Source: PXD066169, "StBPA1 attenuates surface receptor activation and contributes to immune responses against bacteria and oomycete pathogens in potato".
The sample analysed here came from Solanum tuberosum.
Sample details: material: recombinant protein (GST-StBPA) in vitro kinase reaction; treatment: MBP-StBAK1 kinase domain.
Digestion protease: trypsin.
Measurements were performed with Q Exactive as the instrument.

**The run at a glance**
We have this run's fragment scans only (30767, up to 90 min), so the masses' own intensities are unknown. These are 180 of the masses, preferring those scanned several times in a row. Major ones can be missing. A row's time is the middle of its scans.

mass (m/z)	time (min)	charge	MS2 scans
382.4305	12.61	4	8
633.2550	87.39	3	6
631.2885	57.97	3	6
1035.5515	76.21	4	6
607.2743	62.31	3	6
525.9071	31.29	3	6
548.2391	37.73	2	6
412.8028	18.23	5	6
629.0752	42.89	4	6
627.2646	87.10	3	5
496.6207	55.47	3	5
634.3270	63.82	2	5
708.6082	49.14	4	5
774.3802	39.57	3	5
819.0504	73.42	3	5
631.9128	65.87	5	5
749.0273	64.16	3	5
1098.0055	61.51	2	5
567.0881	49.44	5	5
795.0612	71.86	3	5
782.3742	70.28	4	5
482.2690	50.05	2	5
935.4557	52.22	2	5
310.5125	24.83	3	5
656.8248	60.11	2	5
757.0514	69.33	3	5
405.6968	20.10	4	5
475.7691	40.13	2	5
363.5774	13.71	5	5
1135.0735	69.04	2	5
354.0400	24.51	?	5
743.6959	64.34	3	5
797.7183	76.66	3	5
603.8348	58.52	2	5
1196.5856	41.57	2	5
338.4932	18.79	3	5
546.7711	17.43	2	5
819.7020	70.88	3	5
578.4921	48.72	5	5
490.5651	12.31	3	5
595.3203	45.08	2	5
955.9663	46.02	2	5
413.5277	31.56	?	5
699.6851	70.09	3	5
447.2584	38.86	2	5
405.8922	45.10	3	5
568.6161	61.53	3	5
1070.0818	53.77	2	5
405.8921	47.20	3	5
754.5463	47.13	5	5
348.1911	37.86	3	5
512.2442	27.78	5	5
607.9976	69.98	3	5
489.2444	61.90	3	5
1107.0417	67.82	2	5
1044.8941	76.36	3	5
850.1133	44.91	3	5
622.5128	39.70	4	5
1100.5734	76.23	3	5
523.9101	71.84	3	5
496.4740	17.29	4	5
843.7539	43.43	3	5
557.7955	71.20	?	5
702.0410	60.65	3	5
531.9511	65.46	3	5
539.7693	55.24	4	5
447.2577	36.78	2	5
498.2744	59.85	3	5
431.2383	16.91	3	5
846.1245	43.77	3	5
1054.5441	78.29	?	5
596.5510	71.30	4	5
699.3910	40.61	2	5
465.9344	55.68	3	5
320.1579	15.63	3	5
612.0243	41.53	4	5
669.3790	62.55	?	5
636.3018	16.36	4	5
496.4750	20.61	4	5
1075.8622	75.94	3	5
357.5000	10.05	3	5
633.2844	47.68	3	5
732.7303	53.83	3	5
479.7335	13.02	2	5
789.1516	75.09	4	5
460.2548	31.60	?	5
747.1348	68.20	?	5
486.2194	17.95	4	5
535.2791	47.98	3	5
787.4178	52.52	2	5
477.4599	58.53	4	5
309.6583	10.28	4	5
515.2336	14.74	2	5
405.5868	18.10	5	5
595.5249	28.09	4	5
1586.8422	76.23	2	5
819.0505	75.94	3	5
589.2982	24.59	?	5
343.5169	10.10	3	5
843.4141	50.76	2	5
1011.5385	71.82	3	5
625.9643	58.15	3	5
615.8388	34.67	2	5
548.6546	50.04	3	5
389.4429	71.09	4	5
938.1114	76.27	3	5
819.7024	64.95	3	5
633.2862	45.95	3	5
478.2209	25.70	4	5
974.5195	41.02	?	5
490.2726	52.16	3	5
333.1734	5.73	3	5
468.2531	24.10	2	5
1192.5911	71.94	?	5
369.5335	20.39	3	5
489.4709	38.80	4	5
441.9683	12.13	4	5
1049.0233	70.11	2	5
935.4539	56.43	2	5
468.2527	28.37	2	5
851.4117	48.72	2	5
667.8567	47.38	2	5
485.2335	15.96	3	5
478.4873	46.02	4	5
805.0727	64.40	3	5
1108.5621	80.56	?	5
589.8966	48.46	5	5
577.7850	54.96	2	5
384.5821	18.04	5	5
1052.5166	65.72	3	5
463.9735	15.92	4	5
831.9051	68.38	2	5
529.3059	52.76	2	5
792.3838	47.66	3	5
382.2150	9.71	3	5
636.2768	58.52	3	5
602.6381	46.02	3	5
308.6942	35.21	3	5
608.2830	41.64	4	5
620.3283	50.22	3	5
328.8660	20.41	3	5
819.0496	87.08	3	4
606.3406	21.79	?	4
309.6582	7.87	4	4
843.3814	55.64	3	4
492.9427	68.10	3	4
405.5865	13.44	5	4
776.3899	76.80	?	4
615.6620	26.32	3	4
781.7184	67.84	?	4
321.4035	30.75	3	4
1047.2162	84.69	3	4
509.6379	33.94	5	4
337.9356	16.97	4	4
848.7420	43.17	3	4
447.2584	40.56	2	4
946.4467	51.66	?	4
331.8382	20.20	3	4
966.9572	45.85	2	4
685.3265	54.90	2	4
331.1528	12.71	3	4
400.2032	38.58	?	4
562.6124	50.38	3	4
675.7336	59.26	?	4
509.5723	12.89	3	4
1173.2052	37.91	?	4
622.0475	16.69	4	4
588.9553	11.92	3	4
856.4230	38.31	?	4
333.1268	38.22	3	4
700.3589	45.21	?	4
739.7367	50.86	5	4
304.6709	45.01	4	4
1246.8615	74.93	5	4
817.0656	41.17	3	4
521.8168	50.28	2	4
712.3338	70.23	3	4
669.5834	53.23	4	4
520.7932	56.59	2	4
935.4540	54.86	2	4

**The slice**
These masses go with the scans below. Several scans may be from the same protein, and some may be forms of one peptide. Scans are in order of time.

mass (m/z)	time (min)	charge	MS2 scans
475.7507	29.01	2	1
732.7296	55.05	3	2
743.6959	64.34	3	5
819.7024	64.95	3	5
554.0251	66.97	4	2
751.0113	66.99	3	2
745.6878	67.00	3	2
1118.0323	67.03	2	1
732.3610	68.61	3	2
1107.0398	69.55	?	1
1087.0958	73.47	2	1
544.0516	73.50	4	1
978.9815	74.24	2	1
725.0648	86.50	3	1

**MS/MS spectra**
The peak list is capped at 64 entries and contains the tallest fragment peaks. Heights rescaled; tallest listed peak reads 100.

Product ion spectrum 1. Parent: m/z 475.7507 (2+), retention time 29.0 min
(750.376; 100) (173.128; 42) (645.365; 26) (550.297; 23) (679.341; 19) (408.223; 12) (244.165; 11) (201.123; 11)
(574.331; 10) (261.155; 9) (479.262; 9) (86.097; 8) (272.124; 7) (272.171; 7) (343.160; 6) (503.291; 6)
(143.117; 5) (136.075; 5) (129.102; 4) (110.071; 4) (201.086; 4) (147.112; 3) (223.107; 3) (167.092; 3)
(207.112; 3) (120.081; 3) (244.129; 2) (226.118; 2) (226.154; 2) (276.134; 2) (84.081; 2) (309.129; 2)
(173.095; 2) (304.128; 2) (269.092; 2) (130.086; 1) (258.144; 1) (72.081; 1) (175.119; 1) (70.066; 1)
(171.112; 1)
Proposed peptide: SIAEAAFNK [firm]
Ion assignments: y(7) at 750.376 | a(2) at 173.128 | y(5) at 550.297 | y(6) at 679.341 | y(3) at 408.223 | a(3) at 244.165 | b(2) at 201.123 | y(2) at 261.155 | y(4) at 479.262 | immonium L/I at 86.097 | AEA internal at 272.124 | AEAA internal at 343.160 | y(1)-H2O at 129.102 | AE internal at 201.086 | y(1) at 147.112 | immonium F at 120.081 | y(2)-NH3 at 244.129 | immonium K-NH3 at 84.081 | y(1)-NH3 at 130.086

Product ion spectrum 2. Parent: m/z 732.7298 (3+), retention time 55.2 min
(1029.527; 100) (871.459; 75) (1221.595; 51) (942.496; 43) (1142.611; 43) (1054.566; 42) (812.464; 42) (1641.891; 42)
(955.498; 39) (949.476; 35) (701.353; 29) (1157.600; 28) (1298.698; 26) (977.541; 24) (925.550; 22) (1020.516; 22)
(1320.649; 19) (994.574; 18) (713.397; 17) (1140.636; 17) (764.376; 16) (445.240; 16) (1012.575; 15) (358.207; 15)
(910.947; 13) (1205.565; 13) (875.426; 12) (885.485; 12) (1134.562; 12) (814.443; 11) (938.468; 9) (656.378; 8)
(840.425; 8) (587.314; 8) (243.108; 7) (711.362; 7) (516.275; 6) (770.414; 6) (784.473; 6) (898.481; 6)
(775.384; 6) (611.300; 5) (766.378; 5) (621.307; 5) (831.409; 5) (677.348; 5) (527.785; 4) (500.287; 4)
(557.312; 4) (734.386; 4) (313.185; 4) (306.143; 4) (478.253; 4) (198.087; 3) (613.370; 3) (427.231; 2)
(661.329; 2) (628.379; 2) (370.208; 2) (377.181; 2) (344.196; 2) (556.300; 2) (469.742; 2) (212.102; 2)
Proposed peptide: unknown

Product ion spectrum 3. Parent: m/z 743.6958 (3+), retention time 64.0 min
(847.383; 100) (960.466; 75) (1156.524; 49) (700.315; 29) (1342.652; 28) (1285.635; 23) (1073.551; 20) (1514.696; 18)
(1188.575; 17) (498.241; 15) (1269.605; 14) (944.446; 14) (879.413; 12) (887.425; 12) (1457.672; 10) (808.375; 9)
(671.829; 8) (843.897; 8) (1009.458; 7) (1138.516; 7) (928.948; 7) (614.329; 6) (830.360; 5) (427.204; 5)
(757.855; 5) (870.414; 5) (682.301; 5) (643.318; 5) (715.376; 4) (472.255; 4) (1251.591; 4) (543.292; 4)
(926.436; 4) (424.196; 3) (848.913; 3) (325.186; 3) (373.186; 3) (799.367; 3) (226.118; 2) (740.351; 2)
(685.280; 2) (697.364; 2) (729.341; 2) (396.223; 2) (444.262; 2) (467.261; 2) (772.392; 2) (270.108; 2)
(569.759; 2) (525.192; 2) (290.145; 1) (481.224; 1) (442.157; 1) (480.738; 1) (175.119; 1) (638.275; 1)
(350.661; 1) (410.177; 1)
Proposed peptide: FPQVAATGDGPDIIFW(ox)AHDR [good]
Ion assignments: y(6) at 847.383 | y(7) at 960.466 | b(12) at 1156.524 | y(5) at 700.315 | y(11) at 1342.652 | y(10) at 1285.635 | y(8) at 1073.551 | y(13) at 1514.696 | y(9) at 1188.575 | y(4) at 498.241 | b(13) at 1269.605 | b(10) at 944.446 | y(16)^2+ at 879.413 | b(9) at 887.425 | y(12) at 1457.672 | y(14)^2+ at 808.375 | y(11)^2+ at 671.829 | y(15)^2+ at 843.897 | b(12)-H2O at 1138.516 | y(17)^2+ at 928.948 | b(6) at 614.329 | y(6)-NH3 at 830.360 | y(3) at 427.204 | y(13)^2+ at 757.855 | y(5)-H2O at 682.301 | y(10)^2+ at 643.318 | b(7) at 715.376 | b(4) at 472.255 | b(13)-H2O at 1251.591 | b(5) at 543.292 | b(10)-H2O at 926.436 | y(6)^2+ at 424.196 | PQV internal at 325.186 | b(3) at 373.186 | y(14)-H2O^2+ at 799.367 | PQ internal at 226.118 | b(7)-H2O at 697.364 | y(12)^2+ at 729.341 | PQVA internal at 396.223 | a(4) at 444.262 | PQVAA internal at 467.261 | b(8) at 772.392 | DGP internal at 270.108 | y(2) at 290.145 | y(7)^2+ at 480.738 | y(1) at 175.119 | y(5)^2+ at 350.661 | y(3)-NH3 at 410.177

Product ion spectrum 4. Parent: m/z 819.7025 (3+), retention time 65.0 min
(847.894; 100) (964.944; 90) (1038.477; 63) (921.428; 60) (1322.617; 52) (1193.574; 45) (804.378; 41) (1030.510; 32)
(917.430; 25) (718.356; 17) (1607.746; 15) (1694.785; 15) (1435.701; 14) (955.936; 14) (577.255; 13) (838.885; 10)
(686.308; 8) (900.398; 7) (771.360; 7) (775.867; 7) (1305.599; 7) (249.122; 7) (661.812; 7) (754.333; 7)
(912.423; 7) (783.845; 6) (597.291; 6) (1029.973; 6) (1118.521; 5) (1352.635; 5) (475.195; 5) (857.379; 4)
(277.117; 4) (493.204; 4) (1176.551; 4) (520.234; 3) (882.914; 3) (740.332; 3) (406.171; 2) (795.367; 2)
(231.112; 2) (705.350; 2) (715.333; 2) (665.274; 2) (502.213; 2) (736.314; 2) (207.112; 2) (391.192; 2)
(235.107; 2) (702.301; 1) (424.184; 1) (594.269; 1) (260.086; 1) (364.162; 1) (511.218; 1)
Proposed peptide: no peptide assigned

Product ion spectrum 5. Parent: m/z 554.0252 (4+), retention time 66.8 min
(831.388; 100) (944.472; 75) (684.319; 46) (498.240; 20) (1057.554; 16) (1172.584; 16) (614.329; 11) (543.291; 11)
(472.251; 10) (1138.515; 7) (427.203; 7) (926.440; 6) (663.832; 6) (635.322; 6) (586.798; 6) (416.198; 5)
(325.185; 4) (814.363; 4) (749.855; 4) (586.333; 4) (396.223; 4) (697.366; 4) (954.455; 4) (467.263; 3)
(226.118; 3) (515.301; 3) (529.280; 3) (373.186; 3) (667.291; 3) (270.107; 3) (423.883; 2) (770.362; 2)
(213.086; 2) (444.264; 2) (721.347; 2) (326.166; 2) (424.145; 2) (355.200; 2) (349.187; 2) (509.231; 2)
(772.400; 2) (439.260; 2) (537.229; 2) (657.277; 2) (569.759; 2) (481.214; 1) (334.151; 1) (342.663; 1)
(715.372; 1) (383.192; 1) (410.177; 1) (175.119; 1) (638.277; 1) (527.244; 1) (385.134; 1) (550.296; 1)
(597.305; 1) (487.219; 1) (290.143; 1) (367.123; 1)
Against scan 3, the neutral mass is about 15.99 Da lighter. The peaks in common include scan 3's b(5), b(6), b(7), b(8), y(1), y(2), y(3) and y(4). Shifted by that mass, divided by the ion's charge: that scan's y(5) to 684.319, y(5)^2+ to 342.663, y(6) to 831.388, y(6)^2+ to 416.198, y(7) to 944.472.
Proposed peptide: FPQVAATGDGPDIIFWAHDR [firm]
Ion assignments: y(6) at 831.388 | y(7) at 944.472 | y(5) at 684.319 | y(4) at 498.240 | y(8) at 1057.554 | y(9) at 1172.584 | b(6) at 614.329 | b(5) at 543.291 | b(4) at 472.251 | b(12)-H2O at 1138.515 | y(3) at 427.203 | b(10)-H2O at 926.440 | y(11)^2+ at 663.832 | y(10)^2+ at 635.322 | y(9)^2+ at 586.798 | y(6)^2+ at 416.198 | PQV internal at 325.185 | y(6)-NH3 at 814.363 | y(13)^2+ at 749.855 | a(6) at 586.333 | PQVA internal at 396.223 | b(7)-H2O at 697.366 | PQVAA internal at 467.263 | PQ internal at 226.118 | y(8)^2+ at 529.280 | b(3) at 373.186 | y(5)-NH3 at 667.291 | DGP internal at 270.107 | y(10)^3+ at 423.883 | PD internal at 213.086 | y(12)^2+ at 721.347 | b(8) at 772.400 | y(4)-NH3 at 481.214 | y(5)-NH3^2+ at 334.151 | y(5)^2+ at 342.663 | b(7) at 715.372 | GPDI internal at 383.192 | y(3)-NH3 at 410.177 | y(1) at 175.119 | DGPD internal at 385.134 | b(6)-NH3 at 597.305 | y(2) at 290.143

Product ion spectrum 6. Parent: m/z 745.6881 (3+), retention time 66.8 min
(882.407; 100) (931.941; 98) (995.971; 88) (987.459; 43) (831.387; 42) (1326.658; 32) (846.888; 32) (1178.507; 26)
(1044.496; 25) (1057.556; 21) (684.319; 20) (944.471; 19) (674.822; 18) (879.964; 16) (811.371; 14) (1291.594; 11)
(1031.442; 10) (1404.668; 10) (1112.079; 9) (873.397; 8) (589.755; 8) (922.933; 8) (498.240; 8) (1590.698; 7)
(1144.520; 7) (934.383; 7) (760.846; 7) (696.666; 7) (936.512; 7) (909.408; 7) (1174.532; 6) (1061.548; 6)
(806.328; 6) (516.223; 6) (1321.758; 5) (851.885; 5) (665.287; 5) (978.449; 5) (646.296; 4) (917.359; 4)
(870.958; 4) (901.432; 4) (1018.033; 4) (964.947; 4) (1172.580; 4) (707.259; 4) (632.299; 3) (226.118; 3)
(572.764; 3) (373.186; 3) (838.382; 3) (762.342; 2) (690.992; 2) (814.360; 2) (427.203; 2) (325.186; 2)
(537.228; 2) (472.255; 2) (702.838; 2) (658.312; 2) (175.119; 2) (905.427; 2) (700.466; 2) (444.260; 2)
Compared with scan 5, the neutral mass is about 21.97 Da heavier. Shared peaks include that scan's y(1), y(3), y(4), y(5), y(6), y(7), y(8) and y(9). Moved by the same mass, divided by the ion's charge: scan 5's y(13)^2+ to 760.846.
Proposed peptide: FPQVAATGDGPDIIFWAHDR with a sodium ion in place of a proton (+21.982 Da) (unlocalised) [good]
Ion assignments: y(16)^2+ at 882.407 | y(17)^2+ at 931.941 | y(18)^2+ at 995.971 | y(18)-NH3^2+ at 987.459 | y(6) at 831.387 | y(11) at 1326.658 | y(15)^2+ at 846.888 | b(12) at 1178.507 | y(19)^2+ at 1044.496 | y(8) at 1057.556 | y(5) at 684.319 | y(7) at 944.471 | y(14)^2+ at 811.371 | b(13) at 1291.594 | b(14) at 1404.668 | y(16)-H2O^2+ at 873.397 | y(17)-H2O^2+ at 922.933 | y(4) at 498.240 | y(13)^2+ at 760.846 | y(19)^3+ at 696.666 | b(9) at 909.408 | b(18)-NH3^2+ at 964.947 | y(9) at 1172.580 | PQ internal at 226.118 | b(3) at 373.186 | y(15)-NH3^2+ at 838.382 | y(6)-NH3 at 814.360 | y(3) at 427.203 | PQV internal at 325.186 | b(4) at 472.255 | y(1) at 175.119 | a(4) at 444.260

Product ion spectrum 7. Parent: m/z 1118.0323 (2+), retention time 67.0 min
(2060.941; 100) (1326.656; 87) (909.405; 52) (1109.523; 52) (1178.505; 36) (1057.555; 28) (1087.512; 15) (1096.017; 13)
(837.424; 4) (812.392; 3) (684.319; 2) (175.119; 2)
Proposed peptide: FPQVAATGDGPDIIFWAHDR and a sodium ion in place of a proton (+21.982 Da), position not fixed by the fragments [tentative]
Ion assignments: b(19) at 2060.941 | y(11) at 1326.656 | b(9) at 909.405 | p-NH3^2+ at 1109.523 | b(12) at 1178.505 | y(8) at 1057.555 | y(5) at 684.319 | y(1) at 175.119

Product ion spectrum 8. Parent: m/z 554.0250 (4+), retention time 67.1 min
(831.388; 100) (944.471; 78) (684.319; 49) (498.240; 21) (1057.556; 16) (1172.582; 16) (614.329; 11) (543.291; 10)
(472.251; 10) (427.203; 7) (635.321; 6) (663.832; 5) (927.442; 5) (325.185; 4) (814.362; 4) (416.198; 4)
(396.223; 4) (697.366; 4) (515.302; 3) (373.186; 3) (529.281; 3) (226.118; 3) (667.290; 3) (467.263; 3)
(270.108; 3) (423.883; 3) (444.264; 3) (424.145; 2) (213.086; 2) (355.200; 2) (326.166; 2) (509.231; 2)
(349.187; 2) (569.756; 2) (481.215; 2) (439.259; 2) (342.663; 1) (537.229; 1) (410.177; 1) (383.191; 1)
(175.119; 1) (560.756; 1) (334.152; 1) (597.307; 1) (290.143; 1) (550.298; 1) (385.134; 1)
Same precursor as scan 5 and at about the same time. Recurring here: scan 5's y(6)^2+, y(7), y(8), y(8)^2+, y(9), y(10)^2+, y(10)^3+ and y(11)^2+.
Proposed peptide: FPQVAATGDGPDIIFWAHDR [firm]
Ion assignments: y(6) at 831.388 | y(7) at 944.471 | y(5) at 684.319 | y(4) at 498.240 | y(8) at 1057.556 | y(9) at 1172.582 | b(6) at 614.329 | b(5) at 543.291 | b(4) at 472.251 | y(3) at 427.203 | y(10)^2+ at 635.321 | y(11)^2+ at 663.832 | y(7)-NH3 at 927.442 | PQV internal at 325.185 | y(6)-NH3 at 814.362 | y(6)^2+ at 416.198 | PQVA internal at 396.223 | b(7)-H2O at 697.366 | b(3) at 373.186 | y(8)^2+ at 529.281 | PQ internal at 226.118 | y(5)-NH3 at 667.290 | PQVAA internal at 467.263 | DGP internal at 270.108 | y(10)^3+ at 423.883 | PD internal at 213.086 | y(4)-NH3 at 481.215 | y(5)^2+ at 342.663 | y(3)-NH3 at 410.177 | GPDI internal at 383.191 | y(1) at 175.119 | y(5)-NH3^2+ at 334.152 | b(6)-NH3 at 597.307 | y(2) at 290.143 | DGPD internal at 385.134

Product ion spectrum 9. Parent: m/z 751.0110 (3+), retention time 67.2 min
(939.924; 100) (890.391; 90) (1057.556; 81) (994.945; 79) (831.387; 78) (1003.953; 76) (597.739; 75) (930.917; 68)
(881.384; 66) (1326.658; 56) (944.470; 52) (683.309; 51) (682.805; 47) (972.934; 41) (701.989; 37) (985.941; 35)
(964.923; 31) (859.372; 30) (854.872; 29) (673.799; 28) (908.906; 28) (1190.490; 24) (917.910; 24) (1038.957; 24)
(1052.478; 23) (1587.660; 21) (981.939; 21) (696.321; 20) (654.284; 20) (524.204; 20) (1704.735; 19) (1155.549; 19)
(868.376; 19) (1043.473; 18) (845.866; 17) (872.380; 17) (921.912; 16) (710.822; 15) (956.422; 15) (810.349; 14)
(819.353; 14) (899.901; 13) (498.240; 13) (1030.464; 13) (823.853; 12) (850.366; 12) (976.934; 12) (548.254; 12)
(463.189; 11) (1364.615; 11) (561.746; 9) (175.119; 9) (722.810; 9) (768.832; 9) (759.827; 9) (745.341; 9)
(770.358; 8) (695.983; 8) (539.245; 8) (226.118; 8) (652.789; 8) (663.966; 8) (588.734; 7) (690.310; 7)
Compared with scan 5, this peptide measures about 37.94 Da heavier. Shared peaks include that scan's y(1), y(4), y(6), y(7) and y(8). Moved by the same mass, divided by the ion's charge: that scan's y(11)^2+ to 682.805, y(13)^2+ to 768.832.
Proposed peptide: FPQVAATGDGPDIIFWAHDR + a calcium ion in place of two protons (+37.947 Da) (site open) [good]
Ion assignments: y(17)^2+ at 939.924 | y(16)^2+ at 890.391 | y(8) at 1057.556 | y(18)-H2O^2+ at 994.945 | y(6) at 831.387 | y(18)^2+ at 1003.953 | y(17)-H2O^2+ at 930.917 | y(16)-H2O^2+ at 881.384 | y(7) at 944.470 | y(11)^2+ iso1 at 683.309 | y(11)^2+ at 682.805 | b(18)-NH3^2+ at 972.934 | y(19)^3+ at 701.989 | y(15)^2+ at 854.872 | y(11)-H2O^2+ at 673.799 | b(19)^2+ at 1038.957 | y(19)^2+ at 1052.478 | y(19)-H2O^2+ at 1043.473 | y(15)-H2O^2+ at 845.866 | y(14)-H2O^2+ at 810.349 | y(14)^2+ at 819.353 | y(4) at 498.240 | y(11) at 1364.615 | y(1) at 175.119 | y(13)^2+ at 768.832 | y(13)-H2O^2+ at 759.827 | p-NH3^3+ at 745.341 | PQ internal at 226.118

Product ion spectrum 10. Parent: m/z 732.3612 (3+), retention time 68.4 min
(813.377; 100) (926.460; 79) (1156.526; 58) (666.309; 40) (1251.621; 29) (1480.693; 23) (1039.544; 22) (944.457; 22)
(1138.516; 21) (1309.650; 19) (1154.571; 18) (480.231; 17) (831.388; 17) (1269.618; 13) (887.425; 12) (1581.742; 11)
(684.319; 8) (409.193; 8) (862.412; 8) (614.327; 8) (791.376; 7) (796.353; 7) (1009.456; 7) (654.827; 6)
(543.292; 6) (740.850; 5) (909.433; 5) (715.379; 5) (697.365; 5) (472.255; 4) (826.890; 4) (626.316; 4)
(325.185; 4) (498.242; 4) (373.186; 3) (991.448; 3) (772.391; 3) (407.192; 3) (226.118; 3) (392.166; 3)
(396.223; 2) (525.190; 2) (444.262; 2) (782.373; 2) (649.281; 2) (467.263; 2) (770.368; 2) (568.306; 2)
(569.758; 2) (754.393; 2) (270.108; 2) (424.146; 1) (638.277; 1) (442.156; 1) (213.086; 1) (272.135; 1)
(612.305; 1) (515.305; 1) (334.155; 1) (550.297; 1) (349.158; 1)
Proposed peptide: unknown

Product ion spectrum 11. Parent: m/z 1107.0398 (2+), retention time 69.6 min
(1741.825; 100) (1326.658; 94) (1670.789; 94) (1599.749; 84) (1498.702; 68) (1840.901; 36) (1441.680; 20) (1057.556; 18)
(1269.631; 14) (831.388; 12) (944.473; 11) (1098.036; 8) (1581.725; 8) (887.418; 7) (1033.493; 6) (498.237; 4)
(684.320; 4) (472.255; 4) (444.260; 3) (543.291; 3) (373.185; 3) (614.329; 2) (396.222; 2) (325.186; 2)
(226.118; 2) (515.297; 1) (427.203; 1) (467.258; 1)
The same neutral mass as scan 8, in a different charge state, but 2 min later. Shared peaks include scan 8's b(5), b(6), y(3), y(4), y(5), y(6), y(7) and y(8).
Proposed peptide: FPQVAATGDGPDIIFWAHDR [firm]
Ion assignments: y(16) at 1741.825 | y(11) at 1326.658 | y(15) at 1670.789 | y(14) at 1599.749 | y(13) at 1498.702 | y(17) at 1840.901 | y(12) at 1441.680 | y(8) at 1057.556 | y(6) at 831.388 | y(7) at 944.473 | p-H2O^2+ at 1098.036 | b(9) at 887.418 | y(4) at 498.237 | y(5) at 684.320 | b(4) at 472.255 | a(4) at 444.260 | b(5) at 543.291 | b(3) at 373.185 | b(6) at 614.329 | PQVA internal at 396.222 | PQV internal at 325.186 | PQ internal at 226.118 | a(5) at 515.297 | y(3) at 427.203 | PQVAA internal at 467.258

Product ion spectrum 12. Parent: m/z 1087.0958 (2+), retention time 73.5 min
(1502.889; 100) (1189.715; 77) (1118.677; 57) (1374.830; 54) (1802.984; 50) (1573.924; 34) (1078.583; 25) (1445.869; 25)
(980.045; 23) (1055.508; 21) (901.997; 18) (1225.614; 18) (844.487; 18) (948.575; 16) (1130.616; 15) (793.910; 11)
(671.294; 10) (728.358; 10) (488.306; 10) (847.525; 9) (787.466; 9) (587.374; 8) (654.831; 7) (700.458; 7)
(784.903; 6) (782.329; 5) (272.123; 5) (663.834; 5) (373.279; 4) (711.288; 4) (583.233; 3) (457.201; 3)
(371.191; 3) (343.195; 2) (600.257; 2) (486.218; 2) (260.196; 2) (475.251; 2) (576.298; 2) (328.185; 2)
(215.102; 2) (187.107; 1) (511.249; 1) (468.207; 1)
Proposed peptide: DVGVDNAGAK(cam)AGLTFLVDLIK [good]
Ion assignments: y(14) at 1502.889 | y(11) at 1189.715 | y(10) at 1118.677 | y(12) at 1374.830 | y(17) at 1802.984 | y(15) at 1573.924 | p-NH3^2+ at 1078.583 | y(13) at 1445.869 | y(19)^2+ at 980.045 | b(11) at 1055.508 | y(17)^2+ at 901.997 | b(13) at 1225.614 | y(16)^2+ at 844.487 | y(8) at 948.575 | b(16)^2+ at 793.910 | b(7) at 671.294 | b(15)-H2O^2+ at 728.358 | y(4) at 488.306 | y(7) at 847.525 | y(15)^2+ at 787.466 | y(5) at 587.374 | b(14)-H2O^2+ at 654.831 | y(6) at 700.458 | b(16)-H2O^2+ at 784.903 | b(9)-NH3 at 782.329 | b(3) at 272.123 | b(14)^2+ at 663.834 | y(3) at 373.279 | b(8)-NH3 at 711.288 | b(6)-NH3 at 583.233 | b(4) at 371.191 | a(4) at 343.195 | b(6) at 600.257 | b(5) at 486.218 | y(2) at 260.196 | FLVD internal at 475.251 | LVD internal at 328.185 | b(2) at 215.102 | a(2) at 187.107 | b(5)-H2O at 468.207

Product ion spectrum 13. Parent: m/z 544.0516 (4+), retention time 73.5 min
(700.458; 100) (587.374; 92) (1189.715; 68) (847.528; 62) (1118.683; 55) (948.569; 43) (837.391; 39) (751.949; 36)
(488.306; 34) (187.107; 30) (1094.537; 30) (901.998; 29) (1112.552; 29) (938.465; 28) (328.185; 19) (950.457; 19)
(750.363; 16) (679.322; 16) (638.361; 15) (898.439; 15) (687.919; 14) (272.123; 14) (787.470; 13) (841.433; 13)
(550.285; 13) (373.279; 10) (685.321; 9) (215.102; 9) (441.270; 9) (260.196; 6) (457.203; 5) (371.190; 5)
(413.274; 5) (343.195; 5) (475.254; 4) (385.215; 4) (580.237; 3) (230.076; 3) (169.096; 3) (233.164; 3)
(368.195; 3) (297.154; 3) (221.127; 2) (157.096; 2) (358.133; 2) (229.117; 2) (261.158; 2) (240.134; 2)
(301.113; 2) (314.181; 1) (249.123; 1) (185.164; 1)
Same neutral mass as scan 12, in a different charge state and at about the same time. The peaks in common include scan 12's y(5), y(6), y(7), y(8), y(10), y(11), y(15)^2+ and y(17)^2+.
Proposed peptide: DVGVDNAGAK(cam)AGLTFLVDLIK [good]
Ion assignments: y(6) at 700.458 | y(5) at 587.374 | y(11) at 1189.715 | y(7) at 847.528 | y(10) at 1118.683 | y(8) at 948.569 | y(14)^2+ at 751.949 | y(4) at 488.306 | a(2) at 187.107 | y(17)^2+ at 901.998 | LVD internal at 328.185 | y(12)^2+ at 687.919 | b(3) at 272.123 | y(15)^2+ at 787.470 | y(3) at 373.279 | b(2) at 215.102 | LVDL internal at 441.270 | y(2) at 260.196 | b(4) at 371.190 | a(4) at 343.195 | FLVD internal at 475.254 | AGAK(cam) internal at 385.215 | DN internal at 230.076 | FL-CO internal at 233.164 | TF-CO internal at 221.127 | VG internal at 157.096 | DNAG internal at 358.133 | DL internal at 229.117 | FL internal at 261.158 | DNA internal at 301.113 | GAK(cam) internal at 314.181 | TF internal at 249.123

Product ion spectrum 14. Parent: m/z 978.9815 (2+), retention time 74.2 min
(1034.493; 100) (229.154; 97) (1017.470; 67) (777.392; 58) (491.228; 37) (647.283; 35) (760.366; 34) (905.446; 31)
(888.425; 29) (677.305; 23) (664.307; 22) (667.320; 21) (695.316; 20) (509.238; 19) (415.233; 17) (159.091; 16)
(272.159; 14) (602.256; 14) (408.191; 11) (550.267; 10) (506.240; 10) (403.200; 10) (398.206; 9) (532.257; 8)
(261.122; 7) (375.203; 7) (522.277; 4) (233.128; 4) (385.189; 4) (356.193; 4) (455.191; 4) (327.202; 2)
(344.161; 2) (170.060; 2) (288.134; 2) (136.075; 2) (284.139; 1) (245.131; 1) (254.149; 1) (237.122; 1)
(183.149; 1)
Proposed peptide: SALMFNLQEPYFTWPL [firm]
Ion assignments: b(9) at 1034.493 | y(2) at 229.154 | b(9)-NH3 at 1017.470 | b(7) at 777.392 | b(6)-NH3 at 647.283 | b(7)-NH3 at 760.366 | b(8) at 905.446 | b(8)-NH3 at 888.425 | b(6) at 664.307 | PYFTW internal at 695.316 | PYFT internal at 509.238 | y(3) at 415.233 | immonium W at 159.091 | b(3) at 272.159 | PYF internal at 408.191 | b(5) at 550.267 | LMFN internal at 506.240 | b(4) at 403.200 | b(5)-H2O at 532.257 | PY internal at 261.122 | a(4) at 375.203 | PY-CO internal at 233.128 | b(4)-H2O at 385.189 | NLQ internal at 356.193 | TW internal at 288.134 | immonium Y at 136.075 | WP internal at 284.139 | LM internal at 245.131 | b(3)-H2O at 254.149

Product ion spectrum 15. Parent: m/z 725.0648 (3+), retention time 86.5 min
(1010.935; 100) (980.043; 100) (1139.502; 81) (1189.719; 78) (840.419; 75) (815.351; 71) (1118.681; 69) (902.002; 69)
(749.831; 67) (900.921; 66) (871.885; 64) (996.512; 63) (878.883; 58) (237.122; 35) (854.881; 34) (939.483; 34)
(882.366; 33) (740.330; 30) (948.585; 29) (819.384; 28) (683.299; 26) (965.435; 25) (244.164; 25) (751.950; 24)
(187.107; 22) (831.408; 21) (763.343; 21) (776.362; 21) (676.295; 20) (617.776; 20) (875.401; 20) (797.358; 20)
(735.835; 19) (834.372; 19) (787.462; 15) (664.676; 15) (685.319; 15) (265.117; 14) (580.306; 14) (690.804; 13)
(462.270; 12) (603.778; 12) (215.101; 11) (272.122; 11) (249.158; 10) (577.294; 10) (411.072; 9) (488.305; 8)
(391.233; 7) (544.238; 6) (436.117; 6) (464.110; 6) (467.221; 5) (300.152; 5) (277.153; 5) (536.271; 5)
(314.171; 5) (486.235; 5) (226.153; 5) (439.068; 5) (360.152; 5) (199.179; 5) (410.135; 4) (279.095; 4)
Proposed peptide: DVGVDNAGAK(cam)AGLTFLVDLIK [tentative]
Ion assignments: y(19)^2+ at 980.043 | y(11) at 1189.719 | y(10) at 1118.681 | y(17)^2+ at 902.002 | y(8) at 948.585 | y(14)^2+ at 751.950 | a(2) at 187.107 | y(15)^2+ at 787.462 | b(2) at 215.101 | b(3) at 272.122 | y(4) at 488.305

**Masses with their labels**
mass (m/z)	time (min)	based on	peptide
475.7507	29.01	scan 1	SIAEAAFNK
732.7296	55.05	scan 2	no label
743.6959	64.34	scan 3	FPQVAATGDGPDIIFW(ox)AHDR
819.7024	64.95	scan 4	no label
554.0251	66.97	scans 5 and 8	FPQVAATGDGPDIIFWAHDR
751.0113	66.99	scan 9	FPQVAATGDGPDIIFWAHDR with a calcium ion in place of two protons (+37.947 Da); the site is not settled
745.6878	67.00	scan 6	FPQVAATGDGPDIIFWAHDR with a sodium ion in place of a proton (+21.982 Da); the site is not settled
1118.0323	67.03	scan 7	FPQVAATGDGPDIIFWAHDR + a sodium ion in place of a proton (+21.982 Da) (site open) (only a guess)
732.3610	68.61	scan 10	no label
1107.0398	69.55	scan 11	FPQVAATGDGPDIIFWAHDR
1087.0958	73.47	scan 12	DVGVDNAGAK(cam)AGLTFLVDLIK
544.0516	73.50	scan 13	DVGVDNAGAK(cam)AGLTFLVDLIK
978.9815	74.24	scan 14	SALMFNLQEPYFTWPL
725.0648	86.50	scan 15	DVGVDNAGAK(cam)AGLTFLVDLIK (only a guess)